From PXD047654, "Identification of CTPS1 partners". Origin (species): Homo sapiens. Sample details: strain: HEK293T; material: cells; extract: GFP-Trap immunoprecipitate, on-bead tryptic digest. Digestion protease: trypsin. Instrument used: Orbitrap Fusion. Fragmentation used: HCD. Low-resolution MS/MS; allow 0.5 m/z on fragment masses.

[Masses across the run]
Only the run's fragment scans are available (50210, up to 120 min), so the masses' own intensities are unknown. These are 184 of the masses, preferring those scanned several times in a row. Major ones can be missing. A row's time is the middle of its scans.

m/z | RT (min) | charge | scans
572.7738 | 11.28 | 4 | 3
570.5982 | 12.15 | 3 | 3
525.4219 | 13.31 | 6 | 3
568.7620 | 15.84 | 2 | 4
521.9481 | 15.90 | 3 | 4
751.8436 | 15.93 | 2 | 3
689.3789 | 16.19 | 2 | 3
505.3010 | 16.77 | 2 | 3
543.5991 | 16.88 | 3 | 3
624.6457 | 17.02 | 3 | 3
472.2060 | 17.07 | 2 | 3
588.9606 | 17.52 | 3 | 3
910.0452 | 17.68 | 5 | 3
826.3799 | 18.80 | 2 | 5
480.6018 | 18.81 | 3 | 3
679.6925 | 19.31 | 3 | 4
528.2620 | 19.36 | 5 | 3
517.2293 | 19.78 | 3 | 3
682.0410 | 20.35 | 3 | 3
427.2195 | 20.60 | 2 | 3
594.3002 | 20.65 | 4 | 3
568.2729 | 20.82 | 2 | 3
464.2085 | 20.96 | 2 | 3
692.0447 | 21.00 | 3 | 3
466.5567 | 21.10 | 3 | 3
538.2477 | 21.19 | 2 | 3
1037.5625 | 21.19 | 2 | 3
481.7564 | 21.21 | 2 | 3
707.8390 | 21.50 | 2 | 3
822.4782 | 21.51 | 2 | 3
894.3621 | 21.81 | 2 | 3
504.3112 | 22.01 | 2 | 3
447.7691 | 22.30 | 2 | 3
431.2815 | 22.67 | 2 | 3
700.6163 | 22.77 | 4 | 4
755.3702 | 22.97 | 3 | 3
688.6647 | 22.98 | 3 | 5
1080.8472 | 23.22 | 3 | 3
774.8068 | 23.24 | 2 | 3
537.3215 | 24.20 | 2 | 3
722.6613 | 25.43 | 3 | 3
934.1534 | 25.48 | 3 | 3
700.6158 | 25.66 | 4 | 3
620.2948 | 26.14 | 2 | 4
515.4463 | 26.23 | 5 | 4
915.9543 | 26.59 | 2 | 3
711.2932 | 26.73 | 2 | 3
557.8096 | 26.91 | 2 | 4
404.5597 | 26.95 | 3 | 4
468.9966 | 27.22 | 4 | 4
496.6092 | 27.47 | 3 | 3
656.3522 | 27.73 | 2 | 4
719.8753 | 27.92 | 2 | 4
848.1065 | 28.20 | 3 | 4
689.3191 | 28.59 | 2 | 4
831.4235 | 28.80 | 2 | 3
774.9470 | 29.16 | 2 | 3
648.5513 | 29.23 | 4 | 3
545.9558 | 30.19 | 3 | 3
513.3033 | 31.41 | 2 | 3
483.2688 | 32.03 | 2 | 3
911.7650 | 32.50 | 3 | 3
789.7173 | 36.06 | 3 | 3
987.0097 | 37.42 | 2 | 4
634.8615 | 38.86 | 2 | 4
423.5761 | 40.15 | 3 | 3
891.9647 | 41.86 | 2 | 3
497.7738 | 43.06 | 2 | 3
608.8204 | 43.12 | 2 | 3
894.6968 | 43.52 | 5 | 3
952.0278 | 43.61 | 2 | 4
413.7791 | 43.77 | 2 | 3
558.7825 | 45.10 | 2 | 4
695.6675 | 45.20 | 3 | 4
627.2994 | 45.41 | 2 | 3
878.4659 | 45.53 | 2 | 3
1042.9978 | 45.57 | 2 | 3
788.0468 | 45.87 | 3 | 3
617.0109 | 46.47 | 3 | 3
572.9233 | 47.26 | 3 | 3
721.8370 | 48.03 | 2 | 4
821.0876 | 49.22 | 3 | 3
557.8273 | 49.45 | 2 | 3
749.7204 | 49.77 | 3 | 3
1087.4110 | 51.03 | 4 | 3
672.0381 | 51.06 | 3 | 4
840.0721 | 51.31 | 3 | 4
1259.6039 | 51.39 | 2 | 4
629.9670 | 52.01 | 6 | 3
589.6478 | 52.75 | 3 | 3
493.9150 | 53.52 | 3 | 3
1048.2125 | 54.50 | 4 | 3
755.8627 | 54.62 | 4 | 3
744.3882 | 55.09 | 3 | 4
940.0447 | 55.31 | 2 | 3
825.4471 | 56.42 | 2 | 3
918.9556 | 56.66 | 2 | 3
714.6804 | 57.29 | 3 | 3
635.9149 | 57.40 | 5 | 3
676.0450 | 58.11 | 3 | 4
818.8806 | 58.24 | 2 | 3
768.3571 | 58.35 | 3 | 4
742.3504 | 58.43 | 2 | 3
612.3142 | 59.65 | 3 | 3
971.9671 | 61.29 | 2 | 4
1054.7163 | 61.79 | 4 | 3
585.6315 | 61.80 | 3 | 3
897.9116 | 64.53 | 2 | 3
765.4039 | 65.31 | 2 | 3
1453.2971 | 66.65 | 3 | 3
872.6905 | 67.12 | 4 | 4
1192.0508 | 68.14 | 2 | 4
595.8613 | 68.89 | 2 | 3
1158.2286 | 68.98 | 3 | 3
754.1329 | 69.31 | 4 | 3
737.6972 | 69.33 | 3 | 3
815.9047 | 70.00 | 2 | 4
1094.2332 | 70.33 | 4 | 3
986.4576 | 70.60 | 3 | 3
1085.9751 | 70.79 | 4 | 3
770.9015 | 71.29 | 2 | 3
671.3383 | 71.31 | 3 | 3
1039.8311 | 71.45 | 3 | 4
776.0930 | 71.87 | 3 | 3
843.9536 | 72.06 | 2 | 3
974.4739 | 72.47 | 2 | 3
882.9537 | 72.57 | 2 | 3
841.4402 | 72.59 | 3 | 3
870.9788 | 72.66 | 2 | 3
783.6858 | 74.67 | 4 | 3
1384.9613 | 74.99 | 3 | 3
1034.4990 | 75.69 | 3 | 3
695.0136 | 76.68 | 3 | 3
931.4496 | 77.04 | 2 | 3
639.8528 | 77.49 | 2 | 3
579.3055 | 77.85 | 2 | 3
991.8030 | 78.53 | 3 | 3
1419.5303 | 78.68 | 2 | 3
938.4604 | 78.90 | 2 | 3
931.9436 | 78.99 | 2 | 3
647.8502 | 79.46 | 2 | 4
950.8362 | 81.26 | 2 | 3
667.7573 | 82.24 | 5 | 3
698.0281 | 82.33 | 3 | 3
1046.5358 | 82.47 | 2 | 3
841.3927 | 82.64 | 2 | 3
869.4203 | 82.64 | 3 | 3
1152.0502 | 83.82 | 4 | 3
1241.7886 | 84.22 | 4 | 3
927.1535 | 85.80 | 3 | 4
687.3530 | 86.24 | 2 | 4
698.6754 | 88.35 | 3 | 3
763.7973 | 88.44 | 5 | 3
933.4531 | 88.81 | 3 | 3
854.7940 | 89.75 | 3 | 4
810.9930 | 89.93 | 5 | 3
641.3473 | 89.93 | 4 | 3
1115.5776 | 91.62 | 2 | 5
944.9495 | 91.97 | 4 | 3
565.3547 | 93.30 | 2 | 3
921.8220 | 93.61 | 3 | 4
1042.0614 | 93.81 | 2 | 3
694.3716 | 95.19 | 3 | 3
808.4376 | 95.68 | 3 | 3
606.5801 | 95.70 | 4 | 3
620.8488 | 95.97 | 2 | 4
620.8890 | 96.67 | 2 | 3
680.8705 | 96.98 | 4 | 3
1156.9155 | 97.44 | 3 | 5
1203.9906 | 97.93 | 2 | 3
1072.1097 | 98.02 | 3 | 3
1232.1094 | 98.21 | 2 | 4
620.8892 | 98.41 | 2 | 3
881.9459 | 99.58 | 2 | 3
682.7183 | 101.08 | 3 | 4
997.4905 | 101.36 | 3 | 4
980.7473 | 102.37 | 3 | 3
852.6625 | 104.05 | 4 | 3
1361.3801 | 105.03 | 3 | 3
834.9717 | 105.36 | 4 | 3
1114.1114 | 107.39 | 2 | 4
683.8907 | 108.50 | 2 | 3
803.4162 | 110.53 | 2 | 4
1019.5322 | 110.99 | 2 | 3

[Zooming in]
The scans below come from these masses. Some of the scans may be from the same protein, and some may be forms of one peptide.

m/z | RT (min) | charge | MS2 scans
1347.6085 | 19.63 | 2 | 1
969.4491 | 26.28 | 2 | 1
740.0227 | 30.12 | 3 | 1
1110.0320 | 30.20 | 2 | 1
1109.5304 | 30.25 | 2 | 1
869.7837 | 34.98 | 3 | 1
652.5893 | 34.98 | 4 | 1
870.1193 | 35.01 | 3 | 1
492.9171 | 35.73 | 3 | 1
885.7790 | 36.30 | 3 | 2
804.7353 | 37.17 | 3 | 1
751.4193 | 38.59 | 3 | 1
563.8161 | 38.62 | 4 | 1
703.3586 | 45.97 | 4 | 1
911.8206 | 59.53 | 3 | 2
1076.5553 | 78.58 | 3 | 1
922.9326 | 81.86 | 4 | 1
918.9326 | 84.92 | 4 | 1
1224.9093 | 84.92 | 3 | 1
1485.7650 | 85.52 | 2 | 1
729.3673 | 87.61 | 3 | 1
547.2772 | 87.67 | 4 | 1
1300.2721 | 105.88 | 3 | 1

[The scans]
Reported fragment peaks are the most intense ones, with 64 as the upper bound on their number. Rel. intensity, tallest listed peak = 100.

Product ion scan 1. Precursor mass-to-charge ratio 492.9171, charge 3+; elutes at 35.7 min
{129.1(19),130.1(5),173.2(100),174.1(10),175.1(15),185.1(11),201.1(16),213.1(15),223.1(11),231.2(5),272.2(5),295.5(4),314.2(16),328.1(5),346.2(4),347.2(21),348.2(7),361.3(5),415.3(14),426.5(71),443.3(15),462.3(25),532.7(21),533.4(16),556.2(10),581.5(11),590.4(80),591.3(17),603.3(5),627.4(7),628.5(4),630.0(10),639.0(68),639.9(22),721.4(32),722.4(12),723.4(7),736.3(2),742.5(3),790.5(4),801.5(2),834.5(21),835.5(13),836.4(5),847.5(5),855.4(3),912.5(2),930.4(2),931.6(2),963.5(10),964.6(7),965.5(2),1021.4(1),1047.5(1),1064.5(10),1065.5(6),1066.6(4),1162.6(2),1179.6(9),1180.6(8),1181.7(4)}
Marked peaks:
- a2, 173.2
- y1, 175.1
- b2, 201.1
- y3, 347.2
- y6++, 361.3
- y11+++, 426.5
- y4, 462.3
- y9++, 532.7
- y10-H2O++, 581.5
- y5 or y10++, 590.4
- y11-H2O++, 630.0
- y11++, 639.0
- y6, 721.4
- y6 isotope, 722.4
- y7, 834.5
- y7 isotope, 835.5
- y8, 963.5
- y8 isotope, 964.6
- y9, 1064.5
- y9 isotope, 1065.5
- y10, 1179.6
- y10 isotope, 1180.6
Suggested sequence: SLPDTELMKDTAR
Estimated probability: 0.99
Alternatives: none
Source protein: Proliferation marker protein Ki-67 (MKI67, P46013)

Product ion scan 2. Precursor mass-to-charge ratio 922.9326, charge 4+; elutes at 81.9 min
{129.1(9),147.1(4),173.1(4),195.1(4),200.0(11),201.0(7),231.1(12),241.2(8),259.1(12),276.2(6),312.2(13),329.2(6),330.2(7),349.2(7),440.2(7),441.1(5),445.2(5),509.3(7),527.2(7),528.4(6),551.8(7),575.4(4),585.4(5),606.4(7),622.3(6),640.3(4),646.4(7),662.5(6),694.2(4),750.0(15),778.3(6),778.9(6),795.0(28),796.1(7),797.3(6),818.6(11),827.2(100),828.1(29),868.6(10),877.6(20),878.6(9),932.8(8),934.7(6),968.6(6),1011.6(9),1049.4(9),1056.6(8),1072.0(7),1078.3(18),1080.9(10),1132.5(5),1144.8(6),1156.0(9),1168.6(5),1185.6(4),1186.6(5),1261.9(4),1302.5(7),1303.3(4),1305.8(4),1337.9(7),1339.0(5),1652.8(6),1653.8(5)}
Marked peaks:
- y1-H2O, 129.1
- y1, 147.1
- a2 or y2-NH3, 231.1
- b2-H2O, 241.2
- b2, 259.1
- b3-H2O, 312.2
- b3, 330.2
- y3, 349.2
- b4-H2O, 440.2
- b5-H2O, 527.2
- y16+++, 585.4
- y5, 606.4
- b6-H2O, 640.3
- y13++, 750.0
- y15++, 827.2
- y23+++ or y16-H2O++, 868.6
- y16++, 877.6
- b17++, 968.6
- y27+++, 1011.6
- y9, 1056.6
- y29+++, 1078.3
- b21++, 1144.8
- y10-NH3, 1168.6
- y10, 1185.6
- y24++, 1337.9
- y15, 1652.8
- y15 isotope, 1653.8
Suggested sequence: EEAQSLEDLAGFKELFQTPGPSEESM(ox)TDEKTTK
Estimated probability: 0.99
Alternatives: none
Source protein: Proliferation marker protein Ki-67 (MKI67, P46013)

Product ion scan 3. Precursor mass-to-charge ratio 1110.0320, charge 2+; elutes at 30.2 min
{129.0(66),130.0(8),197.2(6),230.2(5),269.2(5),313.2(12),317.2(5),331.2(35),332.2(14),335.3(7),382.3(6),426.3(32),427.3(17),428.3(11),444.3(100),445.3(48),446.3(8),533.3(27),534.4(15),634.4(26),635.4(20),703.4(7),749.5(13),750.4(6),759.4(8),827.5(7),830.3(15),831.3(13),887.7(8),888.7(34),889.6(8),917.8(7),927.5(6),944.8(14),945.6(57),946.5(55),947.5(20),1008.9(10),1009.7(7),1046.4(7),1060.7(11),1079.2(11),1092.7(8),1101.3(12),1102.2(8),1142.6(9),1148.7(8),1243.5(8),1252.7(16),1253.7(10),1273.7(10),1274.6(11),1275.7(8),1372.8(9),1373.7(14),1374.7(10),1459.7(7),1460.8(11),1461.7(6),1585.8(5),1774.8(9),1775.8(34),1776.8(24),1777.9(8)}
Marked peaks:
- y1-H2O, 129.0
- y2-H2O, 230.2
- b3-H2O, 313.2
- y3-H2O, 317.2
- b3, 331.2
- y3, 335.3
- b4-H2O, 426.3
- b4, 444.3
- y5, 533.3
- y6, 634.4
- y7, 749.5
- y7 isotope, 750.4
- b7, 759.4
- y9-H2O, 927.5
- y18++, 944.8
- y9, 945.6
- y10, 1060.7
- precursor-NH3++, 1101.3
- b12, 1273.7
- y13, 1372.8
- y14, 1459.7
- y17, 1774.8
Suggested sequence: TTKIPCDSPQSDPVDTPTSTK picked at isotope +1
Estimated probability: 0.95
Alternatives: none
Source protein: Proliferation marker protein Ki-67 (MKI67, P46013)

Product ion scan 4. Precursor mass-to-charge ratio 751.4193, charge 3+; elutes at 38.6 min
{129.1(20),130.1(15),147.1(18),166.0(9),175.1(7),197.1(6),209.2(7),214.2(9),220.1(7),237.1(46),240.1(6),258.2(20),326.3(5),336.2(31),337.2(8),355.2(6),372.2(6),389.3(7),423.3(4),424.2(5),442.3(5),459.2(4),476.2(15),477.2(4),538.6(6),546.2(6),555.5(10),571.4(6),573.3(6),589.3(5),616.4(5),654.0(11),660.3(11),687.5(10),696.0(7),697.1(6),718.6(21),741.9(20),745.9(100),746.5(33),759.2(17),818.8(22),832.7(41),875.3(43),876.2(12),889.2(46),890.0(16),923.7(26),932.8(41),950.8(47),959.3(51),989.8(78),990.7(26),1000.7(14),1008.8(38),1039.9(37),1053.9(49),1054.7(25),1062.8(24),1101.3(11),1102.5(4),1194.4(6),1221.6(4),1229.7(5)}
Marked peaks:
- y1-H2O, 129.1
- y1, 147.1
- a2, 209.2
- b2, 237.1
- y2-NH3, 258.2
- b3, 336.2
- y3-NH3, 372.2
- y3, 389.3
- y4-NH3, 459.2
- y4, 476.2
- y4 isotope, 477.2
- b14+++, 555.5
- y5-H2O, 571.4
- y5, 589.3
- b6 or b17+++, 660.3
- y18+++, 718.6
- precursor-H2O+++, 745.9
- b13++, 759.2
- b14++, 832.7
- y14++, 875.3
- b15++, 889.2
- b16-H2O++, 923.7
- b16++, 932.8
- y16++, 959.3
- b17++, 989.8
- y17++, 1008.8
- b18++, 1053.9
Suggested sequence: VHVPARPYRVLNNFISNQK
Estimated probability: 0.99
Alternatives: none
Source protein: Proliferation marker protein Ki-67 (MKI67, P46013)

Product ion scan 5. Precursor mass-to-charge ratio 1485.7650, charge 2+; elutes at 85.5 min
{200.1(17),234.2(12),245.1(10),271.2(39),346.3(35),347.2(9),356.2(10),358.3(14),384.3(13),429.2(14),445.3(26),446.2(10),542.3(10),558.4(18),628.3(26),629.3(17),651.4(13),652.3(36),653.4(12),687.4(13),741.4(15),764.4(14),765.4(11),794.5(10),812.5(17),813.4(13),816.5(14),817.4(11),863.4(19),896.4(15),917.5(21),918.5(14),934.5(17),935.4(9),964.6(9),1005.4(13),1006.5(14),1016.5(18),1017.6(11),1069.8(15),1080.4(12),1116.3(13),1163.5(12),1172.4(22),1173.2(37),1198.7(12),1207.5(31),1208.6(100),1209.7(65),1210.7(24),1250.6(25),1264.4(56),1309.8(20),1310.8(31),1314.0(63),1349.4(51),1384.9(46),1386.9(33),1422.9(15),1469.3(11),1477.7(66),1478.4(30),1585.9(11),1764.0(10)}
Marked peaks:
- b2, 200.1
- b3, 271.2
- y4, 346.3
- a4, 356.2
- b4, 384.3
- y5, 445.3
- y5 isotope, 446.2
- y6, 558.4
- b6, 628.3
- y7, 687.4
- b7, 741.4
- b8-H2O, 794.5
- b8, 812.5
- y8, 816.5
- y9, 917.5
- y9 isotope, 918.5
- b10, 1016.5
- b10 isotope, 1017.6
- y20++, 1080.4
- y22++, 1172.4
- y12, 1208.6
- y12 isotope, 1209.7
- y13, 1309.8
- b13, 1386.9
- precursor-NH3++, 1477.7
Suggested sequence: AQALEDLAGFKELFQTPGHTEELVAAGK
Estimated probability: 0.99
Alternatives: none
Source protein: Proliferation marker protein Ki-67 (MKI67, P46013)

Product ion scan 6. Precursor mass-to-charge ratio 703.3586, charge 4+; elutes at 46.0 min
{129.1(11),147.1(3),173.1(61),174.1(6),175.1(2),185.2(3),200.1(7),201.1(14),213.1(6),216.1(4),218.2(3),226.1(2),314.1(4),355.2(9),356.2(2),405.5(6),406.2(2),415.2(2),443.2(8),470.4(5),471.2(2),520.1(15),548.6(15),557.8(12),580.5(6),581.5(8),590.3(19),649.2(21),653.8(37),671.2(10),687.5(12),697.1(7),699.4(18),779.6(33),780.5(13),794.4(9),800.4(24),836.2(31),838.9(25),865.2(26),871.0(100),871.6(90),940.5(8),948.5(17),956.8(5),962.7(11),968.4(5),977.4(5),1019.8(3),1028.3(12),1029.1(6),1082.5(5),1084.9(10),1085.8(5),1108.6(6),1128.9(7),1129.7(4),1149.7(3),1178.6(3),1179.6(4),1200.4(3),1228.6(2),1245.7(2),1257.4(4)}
Against scan 1, the neutral mass is about 1333.68 Da heavier. Recurring here: scan 1's b2. Moved by the same mass, divided by the ion's charge: that scan's y6++ to 1028.3 (y18++ here), y11+++ to 871.0 (y23+++ here).
Marked peaks:
- y1-H2O, 129.1
- y1, 147.1
- a2, 173.1
- y2-H2O, 200.1
- b2, 201.1
- y2, 218.2
- y3, 355.2
- y3 isotope, 356.2
- y4, 470.4
- b15+++, 548.6
- y6, 699.4
- y21+++, 800.4
- y23+++, 871.0
- y8, 940.5
- y17++, 962.7
- y18++, 1028.3
- y19++, 1084.9
- b22++, 1228.6
- y22++, 1257.4
Suggested sequence: SLPDTELMKDTARGQNLLQTQDHAK
Estimated probability: 0.99
Alternatives: none
Source protein: Proliferation marker protein Ki-67 (MKI67, P46013)

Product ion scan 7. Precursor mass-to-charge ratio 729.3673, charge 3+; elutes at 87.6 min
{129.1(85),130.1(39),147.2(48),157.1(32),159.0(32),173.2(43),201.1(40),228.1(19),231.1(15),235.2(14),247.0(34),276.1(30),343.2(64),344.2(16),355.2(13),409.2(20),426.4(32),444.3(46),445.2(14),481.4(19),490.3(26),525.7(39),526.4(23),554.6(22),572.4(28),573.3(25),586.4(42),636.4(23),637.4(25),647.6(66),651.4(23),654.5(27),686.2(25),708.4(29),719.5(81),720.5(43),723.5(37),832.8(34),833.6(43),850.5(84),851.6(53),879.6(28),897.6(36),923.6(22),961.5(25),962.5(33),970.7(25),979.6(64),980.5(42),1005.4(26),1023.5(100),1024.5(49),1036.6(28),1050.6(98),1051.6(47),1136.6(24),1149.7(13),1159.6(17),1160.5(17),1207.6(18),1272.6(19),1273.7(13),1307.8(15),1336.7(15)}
Marked peaks:
- y1-H2O, 129.1
- y1, 147.2
- b2, 247.0
- y3, 343.2
- y4, 444.3
- y4 isotope, 445.2
- y8++, 490.3
- y9++, 525.7
- y5, 572.4
- y17+++ or b17+++, 647.6
- b5, 651.4
- y12++, 654.5
- y6, 719.5
- y6 isotope, 720.5
- precursor-H2O+++, 723.5
- y15++, 832.8
- y7, 850.5
- y7 isotope, 851.6
- b7, 879.6
- y8-H2O or y17-H2O++, 961.5
- y17++, 970.7
- y8, 979.6
- y8 isotope, 980.5
- b9-H2O, 1005.4
- b9, 1023.5
- b9 isotope, 1024.5
- y9, 1050.6
- y9 isotope, 1051.6
- b10, 1136.6
- b11, 1207.6
- y12, 1307.8
- b12, 1336.7
Suggested sequence: MDFKEDLSGIAEMFKTPVK
Estimated probability: 0.99
Alternatives: none
Source protein: Proliferation marker protein Ki-67 (MKI67, P46013)

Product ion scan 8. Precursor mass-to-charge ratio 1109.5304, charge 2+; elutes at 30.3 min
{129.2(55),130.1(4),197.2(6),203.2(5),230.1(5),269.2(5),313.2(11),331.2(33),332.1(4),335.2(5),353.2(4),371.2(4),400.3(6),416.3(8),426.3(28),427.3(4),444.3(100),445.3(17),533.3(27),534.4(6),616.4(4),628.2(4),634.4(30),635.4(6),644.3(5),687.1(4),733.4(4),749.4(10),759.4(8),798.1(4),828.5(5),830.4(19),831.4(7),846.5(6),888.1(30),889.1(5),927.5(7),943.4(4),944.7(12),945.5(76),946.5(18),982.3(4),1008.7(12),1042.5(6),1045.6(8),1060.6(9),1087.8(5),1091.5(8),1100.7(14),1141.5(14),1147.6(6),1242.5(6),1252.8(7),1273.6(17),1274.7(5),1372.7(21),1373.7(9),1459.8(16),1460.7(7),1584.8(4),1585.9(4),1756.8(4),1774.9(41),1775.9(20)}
Marked peaks:
- y1-H2O, 129.2
- b2, 203.2
- y2-H2O, 230.1
- b3-H2O, 313.2
- b3, 331.2
- y3, 335.2
- a4, 416.3
- b4-H2O, 426.3
- b4, 444.3
- b4 isotope, 445.3
- y5, 533.3
- y5 isotope, 534.4
- y6, 634.4
- y6 isotope, 635.4
- b6, 644.3
- y13++, 687.1
- y7, 749.4
- b7, 759.4
- b8-H2O, 828.5
- y8-H2O or y16-H2O++, 830.4
- b8, 846.5
- y17++, 888.1
- y9-H2O, 927.5
- b9, 943.4
- y18++, 944.7
- y9, 945.5
- y9 isotope, 946.5
- y19++, 1008.7
- y10-H2O, 1042.5
- y10, 1060.6
- precursor-H2O++, 1100.7
- b11-NH3, 1141.5
- y11, 1147.6
- b12, 1273.6
- b12 isotope, 1274.7
- y13, 1372.7
- y13 isotope, 1373.7
- y14, 1459.8
- y14 isotope, 1460.7
- b15, 1584.8
- b15 isotope, 1585.9
- y17-H2O, 1756.8
- y17, 1774.9
- y17 isotope, 1775.9
Suggested sequence: TTKIPCDSPQSDPVDTPTSTK
Estimated probability: 0.99
Alternatives: none
Source protein: Proliferation marker protein Ki-67 (MKI67, P46013)

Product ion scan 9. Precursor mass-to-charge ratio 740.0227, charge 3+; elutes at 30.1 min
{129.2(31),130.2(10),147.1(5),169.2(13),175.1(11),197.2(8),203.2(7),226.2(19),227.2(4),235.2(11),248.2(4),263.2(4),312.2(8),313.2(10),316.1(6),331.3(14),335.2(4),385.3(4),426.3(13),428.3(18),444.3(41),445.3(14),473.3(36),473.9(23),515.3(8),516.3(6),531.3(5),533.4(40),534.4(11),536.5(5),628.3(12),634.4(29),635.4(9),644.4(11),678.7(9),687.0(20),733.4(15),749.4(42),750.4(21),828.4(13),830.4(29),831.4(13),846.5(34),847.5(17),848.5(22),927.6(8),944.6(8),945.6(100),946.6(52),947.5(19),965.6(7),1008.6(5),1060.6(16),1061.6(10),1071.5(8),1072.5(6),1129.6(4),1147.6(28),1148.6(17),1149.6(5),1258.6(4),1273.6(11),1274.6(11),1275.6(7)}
Same neutral mass as scan 8, at another charge and at about the same time. Recurring here: that scan's y6, y7, y9, y10, y11, y13++, y18++ and y19++.
Marked peaks:
- y1-H2O, 129.2
- y1, 147.1
- a2, 175.1
- b2, 203.2
- y2, 248.2
- b3-H2O, 313.2
- b3, 331.3
- y3, 335.2
- b4-H2O, 426.3
- b4, 444.3
- b4 isotope, 445.3
- y9++, 473.3
- y5-H2O, 515.3
- y5, 533.4
- y5 isotope, 534.4
- b10++, 536.5
- b12-H2O++, 628.3
- y6, 634.4
- y6 isotope, 635.4
- b6, 644.4
- y13++, 687.0
- y7, 749.4
- y7 isotope, 750.4
- b8-H2O, 828.4
- b8, 846.5
- b8 isotope, 847.5
- y8, 848.5
- y9-H2O, 927.6
- y18++, 944.6
- y9, 945.6
- y9 isotope, 946.6
- y19++, 1008.6
- y10, 1060.6
- y10 isotope, 1061.6
- b10, 1071.5
- b10 isotope, 1072.5
- y11-H2O, 1129.6
- y11, 1147.6
- y11 isotope, 1148.6
- y12-NH3, 1258.6
- b12, 1273.6
Suggested sequence: TTKIPCDSPQSDPVDTPTSTK
Estimated probability: 0.99
Alternatives: none
Source protein: Proliferation marker protein Ki-67 (MKI67, P46013)

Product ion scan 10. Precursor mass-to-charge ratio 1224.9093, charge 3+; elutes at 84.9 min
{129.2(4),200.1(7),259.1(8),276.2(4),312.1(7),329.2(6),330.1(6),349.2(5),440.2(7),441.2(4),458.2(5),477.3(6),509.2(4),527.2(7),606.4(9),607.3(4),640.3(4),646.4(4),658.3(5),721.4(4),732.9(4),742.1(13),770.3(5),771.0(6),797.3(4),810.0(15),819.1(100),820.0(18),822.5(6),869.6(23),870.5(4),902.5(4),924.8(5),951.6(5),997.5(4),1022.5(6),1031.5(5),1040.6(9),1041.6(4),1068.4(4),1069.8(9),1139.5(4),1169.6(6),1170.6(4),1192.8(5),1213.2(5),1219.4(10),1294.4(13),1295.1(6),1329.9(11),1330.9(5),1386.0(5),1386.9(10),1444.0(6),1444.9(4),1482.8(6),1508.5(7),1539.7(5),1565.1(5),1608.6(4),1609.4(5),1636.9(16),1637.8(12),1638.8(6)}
Relative to scan 2, this peptide measures about 16.00 Da lighter. The peaks in common include scan 2's b2, y3 and y5. Moved by the same mass, divided by the ion's charge: that scan's y9 to 1040.6, y10 to 1169.6, y13++ to 742.1, y15 to 1636.9, y15++ to 819.1.
Marked peaks:
- y1-H2O, 129.2
- b2, 259.1
- b3-H2O, 312.1
- y3, 349.2
- b4-H2O, 440.2
- b4, 458.2
- y4, 477.3
- b5-H2O, 527.2
- y5, 606.4
- y5 isotope, 607.3
- b6-H2O, 640.3
- b6, 658.3
- y6, 721.4
- y13++, 742.1
- y15-H2O++, 810.0
- y15++, 819.1
- y7, 822.5
- y16++, 869.6
- b8, 902.5
- b9-H2O, 997.5
- y9-H2O, 1022.5
- y9, 1040.6
- y9 isotope, 1041.6
- y10, 1169.6
- y10 isotope, 1170.6
- y23++, 1294.4
- y24++, 1329.9
- y13, 1482.8
- y27++, 1508.5
- y14, 1539.7
- y15, 1636.9
- y15 isotope, 1637.8
Suggested sequence: EEAQSLEDLAGFKELFQTPGPSEESMTDEKTTK
Estimated probability: 0.99
Alternatives: none
Source protein: Proliferation marker protein Ki-67 (MKI67, P46013)

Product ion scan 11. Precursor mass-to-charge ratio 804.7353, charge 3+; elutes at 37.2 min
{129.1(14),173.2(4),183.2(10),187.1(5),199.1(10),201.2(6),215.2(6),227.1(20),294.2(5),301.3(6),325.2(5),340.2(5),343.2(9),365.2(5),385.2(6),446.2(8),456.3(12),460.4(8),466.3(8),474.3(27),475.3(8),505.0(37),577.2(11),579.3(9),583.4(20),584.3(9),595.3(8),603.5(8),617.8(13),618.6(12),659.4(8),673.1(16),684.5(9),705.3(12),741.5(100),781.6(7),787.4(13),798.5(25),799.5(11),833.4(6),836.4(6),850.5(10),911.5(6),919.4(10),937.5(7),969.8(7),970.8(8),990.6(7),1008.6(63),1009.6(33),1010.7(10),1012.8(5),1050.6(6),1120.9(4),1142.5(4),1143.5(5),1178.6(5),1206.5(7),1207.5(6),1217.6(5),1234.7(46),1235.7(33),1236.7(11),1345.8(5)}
Marked peaks:
- y1-H2O, 129.1
- a2, 187.1
- b2, 215.2
- b3-H2O, 325.2
- b3, 343.2
- y3, 385.2
- a4, 446.2
- b4-H2O or y8++, 456.3
- b4, 474.3
- b4 isotope, 475.3
- y9++, 505.0
- y5, 583.4
- y5 isotope, 584.3
- y11++, 617.8
- y12-H2O++, 673.1
- y6, 684.5
- b6-NH3, 705.3
- y7, 798.5
- y7 isotope, 799.5
- b7-NH3, 833.4
- b7, 850.5
- y8, 911.5
- b8-H2O, 919.4
- b8, 937.5
- y9-H2O, 990.6
- y9, 1008.6
- y9 isotope, 1009.6
- b9, 1050.6
- b10, 1178.6
- y11-NH3, 1217.6
- y11, 1234.7
- y11 isotope, 1235.7
- y12-NH3, 1345.8
Suggested sequence: ITKMPC(triox)QSLQPEPINTPTHTK
Estimated probability: 0.85
Alternatives: none
Source protein: Proliferation marker protein Ki-67 (MKI67, P46013)

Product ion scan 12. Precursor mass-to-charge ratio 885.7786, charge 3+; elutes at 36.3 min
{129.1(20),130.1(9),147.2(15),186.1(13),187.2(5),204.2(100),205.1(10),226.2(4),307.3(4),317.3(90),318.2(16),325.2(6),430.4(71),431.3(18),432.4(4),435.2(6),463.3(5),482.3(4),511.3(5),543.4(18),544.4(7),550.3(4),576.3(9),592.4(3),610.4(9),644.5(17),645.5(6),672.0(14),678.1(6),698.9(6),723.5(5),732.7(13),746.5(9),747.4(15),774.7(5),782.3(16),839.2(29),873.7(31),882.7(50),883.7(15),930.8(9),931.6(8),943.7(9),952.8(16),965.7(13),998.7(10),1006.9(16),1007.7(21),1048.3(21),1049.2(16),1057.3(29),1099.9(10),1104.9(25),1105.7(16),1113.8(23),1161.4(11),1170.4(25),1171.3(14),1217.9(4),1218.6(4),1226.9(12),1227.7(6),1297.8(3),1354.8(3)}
Marked peaks:
- y1-H2O, 129.1
- y1, 147.2
- y2-H2O, 186.1
- y2, 204.2
- b2, 226.2
- b3-H2O, 307.3
- y3, 317.3
- b3, 325.2
- y4, 430.4
- y4 isotope, 431.3
- b5, 511.3
- y5, 543.4
- y5 isotope, 544.4
- b6-H2O, 592.4
- b6, 610.4
- y6, 644.5
- y6 isotope, 645.5
- b13++, 678.1
- b14++, 746.5
- b7, 747.4
- b15++, 782.3
- b16++, 839.2
- b17-H2O++, 873.7
- b17++, 882.7
- b19++, 1006.9
- b20++, 1057.3
- b21++, 1113.8
- b22++, 1170.4
- b23++, 1226.9
- b12, 1297.8
- b13, 1354.8
Suggested sequence: KPVGEVHSQFSTGHANSPC(triox)TIIIGK
Estimated probability: 0.90
Alternatives: none
Source protein: Proliferation marker protein Ki-67 (MKI67, P46013)

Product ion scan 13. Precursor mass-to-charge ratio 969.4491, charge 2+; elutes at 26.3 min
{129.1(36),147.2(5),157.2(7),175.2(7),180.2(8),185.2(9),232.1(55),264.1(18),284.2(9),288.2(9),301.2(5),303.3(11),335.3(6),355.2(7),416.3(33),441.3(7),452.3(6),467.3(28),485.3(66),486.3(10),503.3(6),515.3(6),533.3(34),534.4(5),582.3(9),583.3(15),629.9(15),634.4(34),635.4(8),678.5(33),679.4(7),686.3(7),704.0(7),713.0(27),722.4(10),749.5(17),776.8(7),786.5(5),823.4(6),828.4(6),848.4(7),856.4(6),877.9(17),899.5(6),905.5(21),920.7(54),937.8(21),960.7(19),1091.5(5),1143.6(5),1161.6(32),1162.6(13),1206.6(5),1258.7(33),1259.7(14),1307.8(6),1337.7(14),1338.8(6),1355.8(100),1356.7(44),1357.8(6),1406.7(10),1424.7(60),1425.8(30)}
Marked peaks:
- y1-H2O, 129.1
- y1, 147.2
- a2, 157.2
- b2, 185.2
- b3, 288.2
- y3, 335.3
- b4, 416.3
- b5-H3PO4, 485.3
- b5-H3PO4 isotope, 486.3
- y5-H2O, 515.3
- y5, 533.3
- y5 isotope, 534.4
- b6-H3PO4, 582.3
- b5, 583.3
- y12++, 629.9
- y6, 634.4
- y6 isotope, 635.4
- y13++, 678.5
- b7-H3PO4, 679.4
- y14-H3PO4++, 713.0
- y7, 749.5
- y16-H3PO4++, 828.4
- y8, 848.4
- b8-H2O, 856.4
- b9-H3PO4, 905.5
- precursor-H3PO4++, 920.7
- precursor-H2O++, 960.7
- b11-H3PO4, 1091.5
- y11-H2O, 1143.6
- y11, 1161.6
- y11 isotope, 1162.6
- b12-H3PO4, 1206.6
- y12, 1258.7
- y12 isotope, 1259.7
- b13-H3PO4, 1307.8
- y13-H2O, 1337.7
- y13, 1355.8
- y13 isotope, 1356.7
- y14-H3PO4, 1424.7
- y14-H3PO4 isotope, 1425.8
Suggested sequence: IACKS(ph)PPPESVDTPTSTK
Estimated probability: 0.99
Alternatives: none
Source protein: Proliferation marker protein Ki-67 (MKI67, P46013)

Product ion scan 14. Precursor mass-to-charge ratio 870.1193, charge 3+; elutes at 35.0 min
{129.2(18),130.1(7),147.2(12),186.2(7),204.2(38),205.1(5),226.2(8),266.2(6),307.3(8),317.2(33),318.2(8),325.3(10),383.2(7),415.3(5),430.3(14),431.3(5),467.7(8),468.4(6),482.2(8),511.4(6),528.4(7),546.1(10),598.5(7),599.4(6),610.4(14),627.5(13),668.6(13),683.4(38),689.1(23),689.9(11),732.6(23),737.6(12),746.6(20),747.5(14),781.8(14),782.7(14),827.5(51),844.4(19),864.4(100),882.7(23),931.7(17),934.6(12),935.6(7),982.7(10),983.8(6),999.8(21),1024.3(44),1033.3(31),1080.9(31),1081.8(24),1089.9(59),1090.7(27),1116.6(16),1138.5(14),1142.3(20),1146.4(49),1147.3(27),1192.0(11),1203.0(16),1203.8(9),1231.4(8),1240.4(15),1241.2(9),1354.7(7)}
Marked peaks:
- y1-H2O, 129.2
- y1, 147.2
- y2-H2O, 186.2
- y2, 204.2
- b2, 226.2
- b3-H2O, 307.3
- y3, 317.2
- b3, 325.3
- y4, 430.3
- y4 isotope, 431.3
- b9++, 482.2
- b5, 511.4
- b6, 610.4
- y12++, 627.5
- b20+++, 689.1
- b14++, 746.6
- b15++, 781.8
- y8-NH3 or y24+++, 827.5
- y8, 844.4
- b17++, 882.7
- b19++, 982.7
- y19++, 999.8
- b20-H2O++, 1024.3
- b20++, 1033.3
- b21++, 1089.9
- y11, 1116.6
- y22++, 1142.3
- b22++, 1146.4
- y23++, 1192.0
- b23++, 1203.0
- y24++, 1240.4
- b13, 1354.7
Suggested sequence: KPVGEVHSQFSTGHANSPCTIIIGK picked at isotope +1
Estimated probability: 0.98
Alternatives: none
Source protein: Proliferation marker protein Ki-67 (MKI67, P46013)

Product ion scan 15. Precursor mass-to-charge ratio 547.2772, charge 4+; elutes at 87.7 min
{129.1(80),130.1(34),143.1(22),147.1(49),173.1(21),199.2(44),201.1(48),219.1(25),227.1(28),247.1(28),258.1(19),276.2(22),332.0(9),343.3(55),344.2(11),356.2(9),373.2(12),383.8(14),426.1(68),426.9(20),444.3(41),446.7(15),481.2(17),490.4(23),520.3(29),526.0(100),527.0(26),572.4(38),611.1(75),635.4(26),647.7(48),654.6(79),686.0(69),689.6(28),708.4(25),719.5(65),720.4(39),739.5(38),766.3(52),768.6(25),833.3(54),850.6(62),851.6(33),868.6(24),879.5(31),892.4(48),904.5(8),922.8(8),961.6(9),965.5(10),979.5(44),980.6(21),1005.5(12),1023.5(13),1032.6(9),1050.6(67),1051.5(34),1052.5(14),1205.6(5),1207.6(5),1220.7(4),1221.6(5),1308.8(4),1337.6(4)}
The same neutral mass as scan 7, in a different charge state and at about the same time. Recurring here: scan 7's y6, y7, y8, y8++, y9, y9++, y12++ and y15++.
Marked peaks:
- y1-H2O, 129.1
- y1, 147.1
- a2, 219.1
- b2, 247.1
- y3, 343.3
- b6++, 383.8
- y4, 444.3
- y8++, 490.4
- y9++, 526.0
- y5, 572.4
- y11++, 611.1
- b17+++ or y17+++, 647.7
- y12++, 654.6
- y18+++, 686.0
- y6, 719.5
- y6 isotope, 720.4
- b6, 766.3
- y14++, 768.6
- y15++, 833.3
- y7, 850.6
- y7 isotope, 851.6
- b7, 879.5
- b16++, 922.8
- y8-H2O or y17-H2O++, 961.6
- y8, 979.5
- y8 isotope, 980.6
- b9-H2O, 1005.5
- b9, 1023.5
- y9-H2O, 1032.6
- y9, 1050.6
- y9 isotope, 1051.5
- b11, 1207.6
- y11, 1220.7
Suggested sequence: MDFKEDLSGIAEMFKTPVK
Estimated probability: 0.99
Alternatives: none
Source protein: Proliferation marker protein Ki-67 (MKI67, P46013)

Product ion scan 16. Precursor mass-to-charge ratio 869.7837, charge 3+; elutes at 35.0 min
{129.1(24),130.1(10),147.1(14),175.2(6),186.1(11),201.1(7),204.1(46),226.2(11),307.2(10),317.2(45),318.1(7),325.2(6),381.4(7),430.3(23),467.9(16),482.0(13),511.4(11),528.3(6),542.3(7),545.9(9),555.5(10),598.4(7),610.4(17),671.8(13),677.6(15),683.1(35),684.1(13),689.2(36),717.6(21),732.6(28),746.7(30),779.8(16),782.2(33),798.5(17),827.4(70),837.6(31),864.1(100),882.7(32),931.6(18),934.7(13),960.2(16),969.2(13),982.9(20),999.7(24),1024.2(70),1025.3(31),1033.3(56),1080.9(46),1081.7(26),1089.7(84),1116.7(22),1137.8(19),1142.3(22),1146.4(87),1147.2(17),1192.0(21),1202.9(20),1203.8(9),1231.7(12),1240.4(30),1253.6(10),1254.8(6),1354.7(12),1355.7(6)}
Relative to scan 12, the neutral mass is about 47.98 Da lighter. Recurring here: scan 12's b13, b14++, b15++, b17++, y1, y2, y3 and y4. Moved by the same mass, divided by the ion's charge: that scan's b19++ to 982.9, b20++ to 1033.3, b21++ to 1089.7, b22++ to 1146.4, b23++ to 1202.9.
Marked peaks:
- y1-H2O, 129.1
- y1, 147.1
- y2-H2O, 186.1
- y2, 204.1
- b2, 226.2
- b3-H2O, 307.2
- y3, 317.2
- b3, 325.2
- y4, 430.3
- b9++, 482.0
- b5, 511.4
- b10++, 555.5
- b6, 610.4
- b20+++, 689.2
- b14++, 746.7
- b15++, 782.2
- y24+++, 827.4
- precursor-H2O+++, 864.1
- b17++, 882.7
- y9, 931.6
- b19++, 982.9
- y19++, 999.7
- b20-H2O++, 1024.2
- b20++, 1033.3
- b21++, 1089.7
- y11, 1116.7
- y22++, 1142.3
- b22++, 1146.4
- y23++, 1192.0
- b23++, 1202.9
- y24++, 1240.4
- y12, 1253.6
- y12 isotope, 1254.8
- b13, 1354.7
- b13 isotope, 1355.7
Suggested sequence: KPVGEVHSQFSTGHANSPCTIIIGK
Estimated probability: 0.99
Alternatives: none
Source protein: Proliferation marker protein Ki-67 (MKI67, P46013)

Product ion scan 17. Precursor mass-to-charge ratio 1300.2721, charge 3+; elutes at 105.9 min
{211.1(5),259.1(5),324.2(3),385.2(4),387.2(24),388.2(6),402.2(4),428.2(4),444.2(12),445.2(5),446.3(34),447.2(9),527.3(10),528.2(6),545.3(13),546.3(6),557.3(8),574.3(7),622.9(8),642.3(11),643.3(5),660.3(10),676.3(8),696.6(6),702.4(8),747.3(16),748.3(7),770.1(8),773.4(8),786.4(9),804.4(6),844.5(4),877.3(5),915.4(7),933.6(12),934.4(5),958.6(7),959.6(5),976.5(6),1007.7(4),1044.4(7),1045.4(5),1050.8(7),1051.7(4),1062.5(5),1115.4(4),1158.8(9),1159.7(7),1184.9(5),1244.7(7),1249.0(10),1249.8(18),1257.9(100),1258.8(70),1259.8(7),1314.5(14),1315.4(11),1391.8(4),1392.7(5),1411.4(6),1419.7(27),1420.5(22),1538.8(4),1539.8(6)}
Marked peaks:
- b2, 259.1
- b3, 387.2
- b3 isotope, 388.2
- y4-H2O, 428.2
- b4, 444.2
- y4, 446.3
- y4 isotope, 447.2
- b5-H2O, 527.3
- b5, 545.3
- b5 isotope, 546.3
- y5-NH3, 557.3
- y5, 574.3
- b6-H2O, 642.3
- b6, 660.3
- y6, 702.4
- b7, 747.3
- b7 isotope, 748.3
- y14++, 770.1
- y7, 773.4
- b8-H2O, 786.4
- b8, 804.4
- y8, 844.5
- b9-H2O, 915.4
- y18++, 933.6
- y9, 958.6
- y9 isotope, 959.6
- b10-H2O, 1044.4
- b10, 1062.5
- y22++, 1158.8
- y12, 1244.7
- y24++, 1257.9
- y25++, 1314.5
- y13, 1391.8
- y27++, 1419.7
- y14, 1538.8
Suggested sequence: (pyro)-QFQGTDSGEEPLLPTSESFGGNVFFSAQNAAKQPSDK
Estimated probability: 0.99
Alternatives: none
Source protein: Proliferation marker protein Ki-67 (MKI67, P46013)

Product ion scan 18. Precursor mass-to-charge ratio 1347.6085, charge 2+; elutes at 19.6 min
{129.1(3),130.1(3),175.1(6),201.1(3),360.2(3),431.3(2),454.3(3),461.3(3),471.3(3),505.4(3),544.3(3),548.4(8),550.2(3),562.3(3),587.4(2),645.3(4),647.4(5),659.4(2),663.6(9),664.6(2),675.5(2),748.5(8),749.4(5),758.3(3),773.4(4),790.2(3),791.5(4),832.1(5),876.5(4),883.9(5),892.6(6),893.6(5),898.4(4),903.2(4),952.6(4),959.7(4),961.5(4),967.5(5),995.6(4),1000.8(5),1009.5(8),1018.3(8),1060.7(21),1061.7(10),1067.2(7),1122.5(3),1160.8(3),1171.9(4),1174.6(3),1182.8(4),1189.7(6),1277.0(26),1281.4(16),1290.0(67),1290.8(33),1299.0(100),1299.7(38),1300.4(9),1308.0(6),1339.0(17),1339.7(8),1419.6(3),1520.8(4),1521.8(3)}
Marked peaks:
- y1, 175.1
- y3, 360.2
- y4, 461.3
- b5-H2O, 544.3
- y5, 548.4
- b5, 562.3
- b6-H2O, 645.3
- y6, 647.4
- b6, 663.6
- b6 isotope, 664.6
- y7, 748.5
- b7-H2O, 773.4
- b7, 791.5
- y8, 876.5
- b8, 892.6
- y17++, 952.6
- b9-H3PO4, 961.5
- y19-H3PO4++, 1018.3
- y10, 1060.7
- y10 isotope, 1061.7
- y19++, 1067.2
- b10, 1174.6
- y22-H3PO4++, 1182.8
- y11, 1189.7
- y12, 1290.8
- precursor-H3PO4++, 1299.0
- precursor-H2O++, 1339.0
- y14, 1520.8
- y14 isotope, 1521.8
Suggested sequence: MTSLETKTS(ph)DTETEPSKTVSTANR
Estimated probability: 0.80
Alternatives: MTSLETKT(ph)SDTETEPSKTVSTANR, probability 0.15
Too few site-determining ions to place the modification firmly.
Source protein: Proliferation marker protein Ki-67 (MKI67, P46013)

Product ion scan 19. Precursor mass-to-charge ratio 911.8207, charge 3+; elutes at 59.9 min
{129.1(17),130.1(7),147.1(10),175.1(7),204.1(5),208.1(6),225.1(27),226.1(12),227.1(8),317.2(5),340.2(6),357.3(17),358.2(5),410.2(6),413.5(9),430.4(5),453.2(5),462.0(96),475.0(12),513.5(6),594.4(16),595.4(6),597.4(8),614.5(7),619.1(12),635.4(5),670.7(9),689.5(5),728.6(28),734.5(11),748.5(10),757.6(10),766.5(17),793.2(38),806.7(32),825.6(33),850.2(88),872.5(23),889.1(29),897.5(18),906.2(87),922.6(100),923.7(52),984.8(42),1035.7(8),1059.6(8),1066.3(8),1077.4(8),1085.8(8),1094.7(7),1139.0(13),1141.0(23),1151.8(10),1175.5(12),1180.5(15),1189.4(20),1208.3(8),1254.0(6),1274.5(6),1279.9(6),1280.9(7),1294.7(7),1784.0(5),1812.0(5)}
Marked peaks:
- y1, 175.1
- y7++, 413.5
- b5-H2O, 430.4
- y8++, 462.0
- y4, 513.5
- b11++ or y5-NH3, 597.4
- y5, 614.5
- y6 or b13++, 728.6
- b14++, 793.2
- y7, 825.6
- b15++ or y22+++, 850.2
- b16-H2O++, 897.5
- precursor-H2O+++, 906.2
- y8, 922.6
- y8 isotope, 923.7
- y9, 1035.7
- y18-H2O++, 1066.3
- y22++, 1274.5
- b16, 1812.0
Suggested sequence: VSFGGHLRPELFDENLPPNTPLKR
Estimated probability: 0.90
Alternatives: none
Source protein: Proliferation marker protein Ki-67 (MKI67, P46013)

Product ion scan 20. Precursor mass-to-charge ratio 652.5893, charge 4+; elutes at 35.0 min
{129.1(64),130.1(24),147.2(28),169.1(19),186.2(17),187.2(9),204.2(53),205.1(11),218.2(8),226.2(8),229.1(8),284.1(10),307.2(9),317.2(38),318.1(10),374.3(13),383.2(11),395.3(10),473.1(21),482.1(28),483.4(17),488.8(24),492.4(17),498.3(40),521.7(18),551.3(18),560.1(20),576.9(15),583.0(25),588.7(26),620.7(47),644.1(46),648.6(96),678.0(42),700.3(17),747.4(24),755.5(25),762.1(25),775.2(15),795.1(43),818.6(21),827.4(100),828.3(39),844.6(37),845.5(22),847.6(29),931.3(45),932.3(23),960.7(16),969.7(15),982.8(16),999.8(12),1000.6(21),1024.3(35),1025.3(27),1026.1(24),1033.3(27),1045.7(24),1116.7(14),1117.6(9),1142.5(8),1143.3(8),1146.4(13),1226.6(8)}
Same neutral mass as scan 16, in a different charge state and at about the same time. Shared peaks include scan 16's b22++, y1, y2, y3, y11, y19++, y22++ and y24+++.
Marked peaks:
- y1-H2O, 129.1
- y1, 147.2
- y2-H2O, 186.2
- y2, 204.2
- b2, 226.2
- b3-H2O, 307.2
- y3, 317.2
- b7++ or y7++, 374.3
- b9++, 482.1
- a5, 483.4
- b14+++, 498.3
- b13++, 678.0
- y7 or b7, 747.4
- y22+++, 762.1
- y23+++, 795.1
- y24+++, 827.4
- y8, 844.6
- y8 isotope, 845.5
- b19++, 982.8
- y19++, 999.8
- b20-H2O++, 1024.3
- b20++, 1033.3
- y10, 1045.7
- y11, 1116.7
- y11 isotope, 1117.6
- y22++, 1142.5
- b22++, 1146.4
Suggested sequence: KPVGEVHSQFSTGHANSPCTIIIGK
Estimated probability: 0.99
Alternatives: none
Source protein: Proliferation marker protein Ki-67 (MKI67, P46013)

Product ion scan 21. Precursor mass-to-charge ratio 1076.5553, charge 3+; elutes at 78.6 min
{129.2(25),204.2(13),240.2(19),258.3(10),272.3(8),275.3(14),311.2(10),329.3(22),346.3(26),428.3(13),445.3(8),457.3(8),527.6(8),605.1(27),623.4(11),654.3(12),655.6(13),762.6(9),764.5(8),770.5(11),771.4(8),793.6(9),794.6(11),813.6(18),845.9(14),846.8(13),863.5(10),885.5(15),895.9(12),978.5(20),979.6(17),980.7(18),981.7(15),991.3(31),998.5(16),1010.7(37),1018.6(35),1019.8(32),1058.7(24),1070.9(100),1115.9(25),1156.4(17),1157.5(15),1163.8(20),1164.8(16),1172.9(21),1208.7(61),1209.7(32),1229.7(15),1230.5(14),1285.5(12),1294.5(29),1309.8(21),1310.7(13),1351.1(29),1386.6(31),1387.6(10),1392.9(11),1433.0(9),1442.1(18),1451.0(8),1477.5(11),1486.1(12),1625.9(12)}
Relative to scan 5, this peptide measures about 257.13 Da heavier. The peaks in common include scan 5's y4, y5, y12 and y13. Moved by the same mass: that scan's b2 to 457.3 (b4 here), b6 to 885.5 (b8 here), b7 to 998.5 (b9 here).
Marked peaks:
- y1-H2O, 129.2
- y2, 204.2
- b2-H2O, 240.2
- b2, 258.3
- y3, 275.3
- b3-H2O, 311.2
- b3, 329.3
- y4, 346.3
- y5-NH3, 428.3
- y5, 445.3
- b4, 457.3
- y12++, 605.1
- b6-H2O, 623.4
- y13++, 655.6
- b7, 770.5
- b15-H2O++, 813.6
- y24+++, 863.5
- b8, 885.5
- b16++, 895.9
- y18++, 978.5
- b9-H2O, 980.7
- y28+++, 991.3
- b9, 998.5
- b18++, 1010.7
- precursor-H2O+++, 1070.9
- y21++, 1115.9
- b21++, 1156.4
- y12, 1208.7
- y12 isotope, 1209.7
- y23++, 1229.7
- y24++, 1294.5
- y13, 1309.8
- y13 isotope, 1310.7
- y25++, 1351.1
- y26++, 1386.6
- b26-H2O++, 1433.0
- b27++, 1477.5
- y28++, 1486.1
- b15-H2O, 1625.9
Suggested sequence: EKAQALEDLAGFKELFQTPGHTEELVAAGK
Estimated probability: 0.99
Alternatives: none
Source protein: Proliferation marker protein Ki-67 (MKI67, P46013)

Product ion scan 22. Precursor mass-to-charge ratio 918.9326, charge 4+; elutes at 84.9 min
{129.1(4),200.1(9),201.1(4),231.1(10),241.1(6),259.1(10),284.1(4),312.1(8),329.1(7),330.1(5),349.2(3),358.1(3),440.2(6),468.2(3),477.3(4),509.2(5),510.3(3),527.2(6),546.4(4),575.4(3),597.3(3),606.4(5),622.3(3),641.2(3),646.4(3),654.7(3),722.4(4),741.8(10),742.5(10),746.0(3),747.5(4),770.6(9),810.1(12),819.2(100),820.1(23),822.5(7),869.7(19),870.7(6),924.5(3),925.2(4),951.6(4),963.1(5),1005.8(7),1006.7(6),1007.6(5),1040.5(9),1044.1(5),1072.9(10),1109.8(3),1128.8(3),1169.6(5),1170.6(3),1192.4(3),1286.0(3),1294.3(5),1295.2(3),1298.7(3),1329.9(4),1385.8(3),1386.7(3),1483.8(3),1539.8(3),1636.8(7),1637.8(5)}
Same neutral mass as scan 10, at another charge and at about the same time. Shared peaks include that scan's y10, y13++, y14, y15, y15++, y16++, y23++ and y24++.
Marked peaks:
- y1-H2O, 129.1
- a2, 231.1
- b2-H2O, 241.1
- b2, 259.1
- b3-H2O, 312.1
- y3, 349.2
- b4-H2O, 440.2
- y4, 477.3
- b5-H2O, 527.2
- y5, 606.4
- y13++, 741.8
- y14++, 770.6
- y15-H2O++, 810.1
- y15++, 819.2
- y7, 822.5
- y16++, 869.7
- y9, 1040.5
- y29+++, 1072.9
- y10, 1169.6
- y10 isotope, 1170.6
- y23++, 1294.3
- y11, 1298.7
- y24++, 1329.9
- y12, 1385.8
- y12 isotope, 1386.7
- y14, 1539.8
- y15, 1636.8
- y15 isotope, 1637.8
Suggested sequence: EEAQSLEDLAGFKELFQTPGPSEESMTDEKTTK
Estimated probability: 0.99
Alternatives: none
Source protein: Proliferation marker protein Ki-67 (MKI67, P46013)

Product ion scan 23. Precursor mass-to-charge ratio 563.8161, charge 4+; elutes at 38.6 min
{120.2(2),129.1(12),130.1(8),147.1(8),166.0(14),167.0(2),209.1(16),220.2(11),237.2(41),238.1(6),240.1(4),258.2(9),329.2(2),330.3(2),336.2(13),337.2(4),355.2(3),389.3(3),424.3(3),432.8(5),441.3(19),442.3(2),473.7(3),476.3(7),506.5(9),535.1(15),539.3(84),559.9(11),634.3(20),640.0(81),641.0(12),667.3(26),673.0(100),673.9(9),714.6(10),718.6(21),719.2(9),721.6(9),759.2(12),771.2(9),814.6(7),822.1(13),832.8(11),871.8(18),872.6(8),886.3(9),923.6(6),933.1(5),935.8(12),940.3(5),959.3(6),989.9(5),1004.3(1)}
The same neutral mass as scan 4, in a different charge state and at about the same time. Recurring here: scan 4's b3, b13++, b14++, b17++, y1, y3, y4 and y16++.
Marked peaks:
- imm. F, 120.2
- y1-H2O, 129.1
- y1, 147.1
- a2, 209.1
- b2, 237.2
- y2-NH3, 258.2
- b3, 336.2
- y3, 389.3
- y4, 476.3
- b13+++, 506.5
- y16+++, 640.0
- y17+++, 673.0
- y18+++ or y6-H2O, 718.6
- b13++, 759.2
- b14++, 832.8
- b16-H2O++, 923.6
- y16++, 959.3
- b17++, 989.9
Suggested sequence: VHVPARPYRVLNNFISNQK
Estimated probability: 0.99
Alternatives: none
Source protein: Proliferation marker protein Ki-67 (MKI67, P46013)

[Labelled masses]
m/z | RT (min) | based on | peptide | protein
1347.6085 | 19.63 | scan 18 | MTSLETKTS(ph)DTETEPSKTVSTANR (site uncertain) | MKI67
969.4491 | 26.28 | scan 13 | IACKS(ph)PPPESVDTPTSTK | MKI67
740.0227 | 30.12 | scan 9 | TTKIPCDSPQSDPVDTPTSTK | MKI67
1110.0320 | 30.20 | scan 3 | TTKIPCDSPQSDPVDTPTSTK picked at isotope +1 | MKI67
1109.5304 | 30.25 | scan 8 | TTKIPCDSPQSDPVDTPTSTK | MKI67
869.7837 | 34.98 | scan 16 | KPVGEVHSQFSTGHANSPCTIIIGK | MKI67
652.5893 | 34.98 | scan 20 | KPVGEVHSQFSTGHANSPCTIIIGK | MKI67
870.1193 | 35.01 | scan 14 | KPVGEVHSQFSTGHANSPCTIIIGK picked at isotope +1 | MKI67
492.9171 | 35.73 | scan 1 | SLPDTELMKDTAR | MKI67
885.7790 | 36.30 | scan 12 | KPVGEVHSQFSTGHANSPC(triox)TIIIGK | MKI67
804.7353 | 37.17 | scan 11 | ITKMPC(triox)QSLQPEPINTPTHTK | MKI67
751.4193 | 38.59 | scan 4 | VHVPARPYRVLNNFISNQK | MKI67
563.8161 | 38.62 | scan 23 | VHVPARPYRVLNNFISNQK | MKI67
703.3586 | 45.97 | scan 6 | SLPDTELMKDTARGQNLLQTQDHAK | MKI67
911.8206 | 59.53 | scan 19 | VSFGGHLRPELFDENLPPNTPLKR | MKI67
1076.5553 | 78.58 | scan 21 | EKAQALEDLAGFKELFQTPGHTEELVAAGK | MKI67
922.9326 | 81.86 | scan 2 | EEAQSLEDLAGFKELFQTPGPSEESM(ox)TDEKTTK | MKI67
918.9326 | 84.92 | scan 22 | EEAQSLEDLAGFKELFQTPGPSEESMTDEKTTK | MKI67
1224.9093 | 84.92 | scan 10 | EEAQSLEDLAGFKELFQTPGPSEESMTDEKTTK | MKI67
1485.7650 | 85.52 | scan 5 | AQALEDLAGFKELFQTPGHTEELVAAGK | MKI67
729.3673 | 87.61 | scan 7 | MDFKEDLSGIAEMFKTPVK | MKI67
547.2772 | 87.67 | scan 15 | MDFKEDLSGIAEMFKTPVK | MKI67
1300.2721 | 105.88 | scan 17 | (pyro)-QFQGTDSGEEPLLPTSESFGGNVFFSAQNAAKQPSDK | MKI67

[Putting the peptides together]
- Scans 1, 2, 3, 4, 5, 6, 7, 8, 9, 10, 11, 12, 13, 14, 15, 16, 17, 18, 19, 20, 21, 22 and 23: 14 peptides of Proliferation marker protein Ki-67 (MKI67, P46013). These scans cover residues 506-529, 697-721, 727-764, 787-823, 851-874, 969-993, 1002-1022, 1094-1144 and 1216-1266 of its 3256 residues.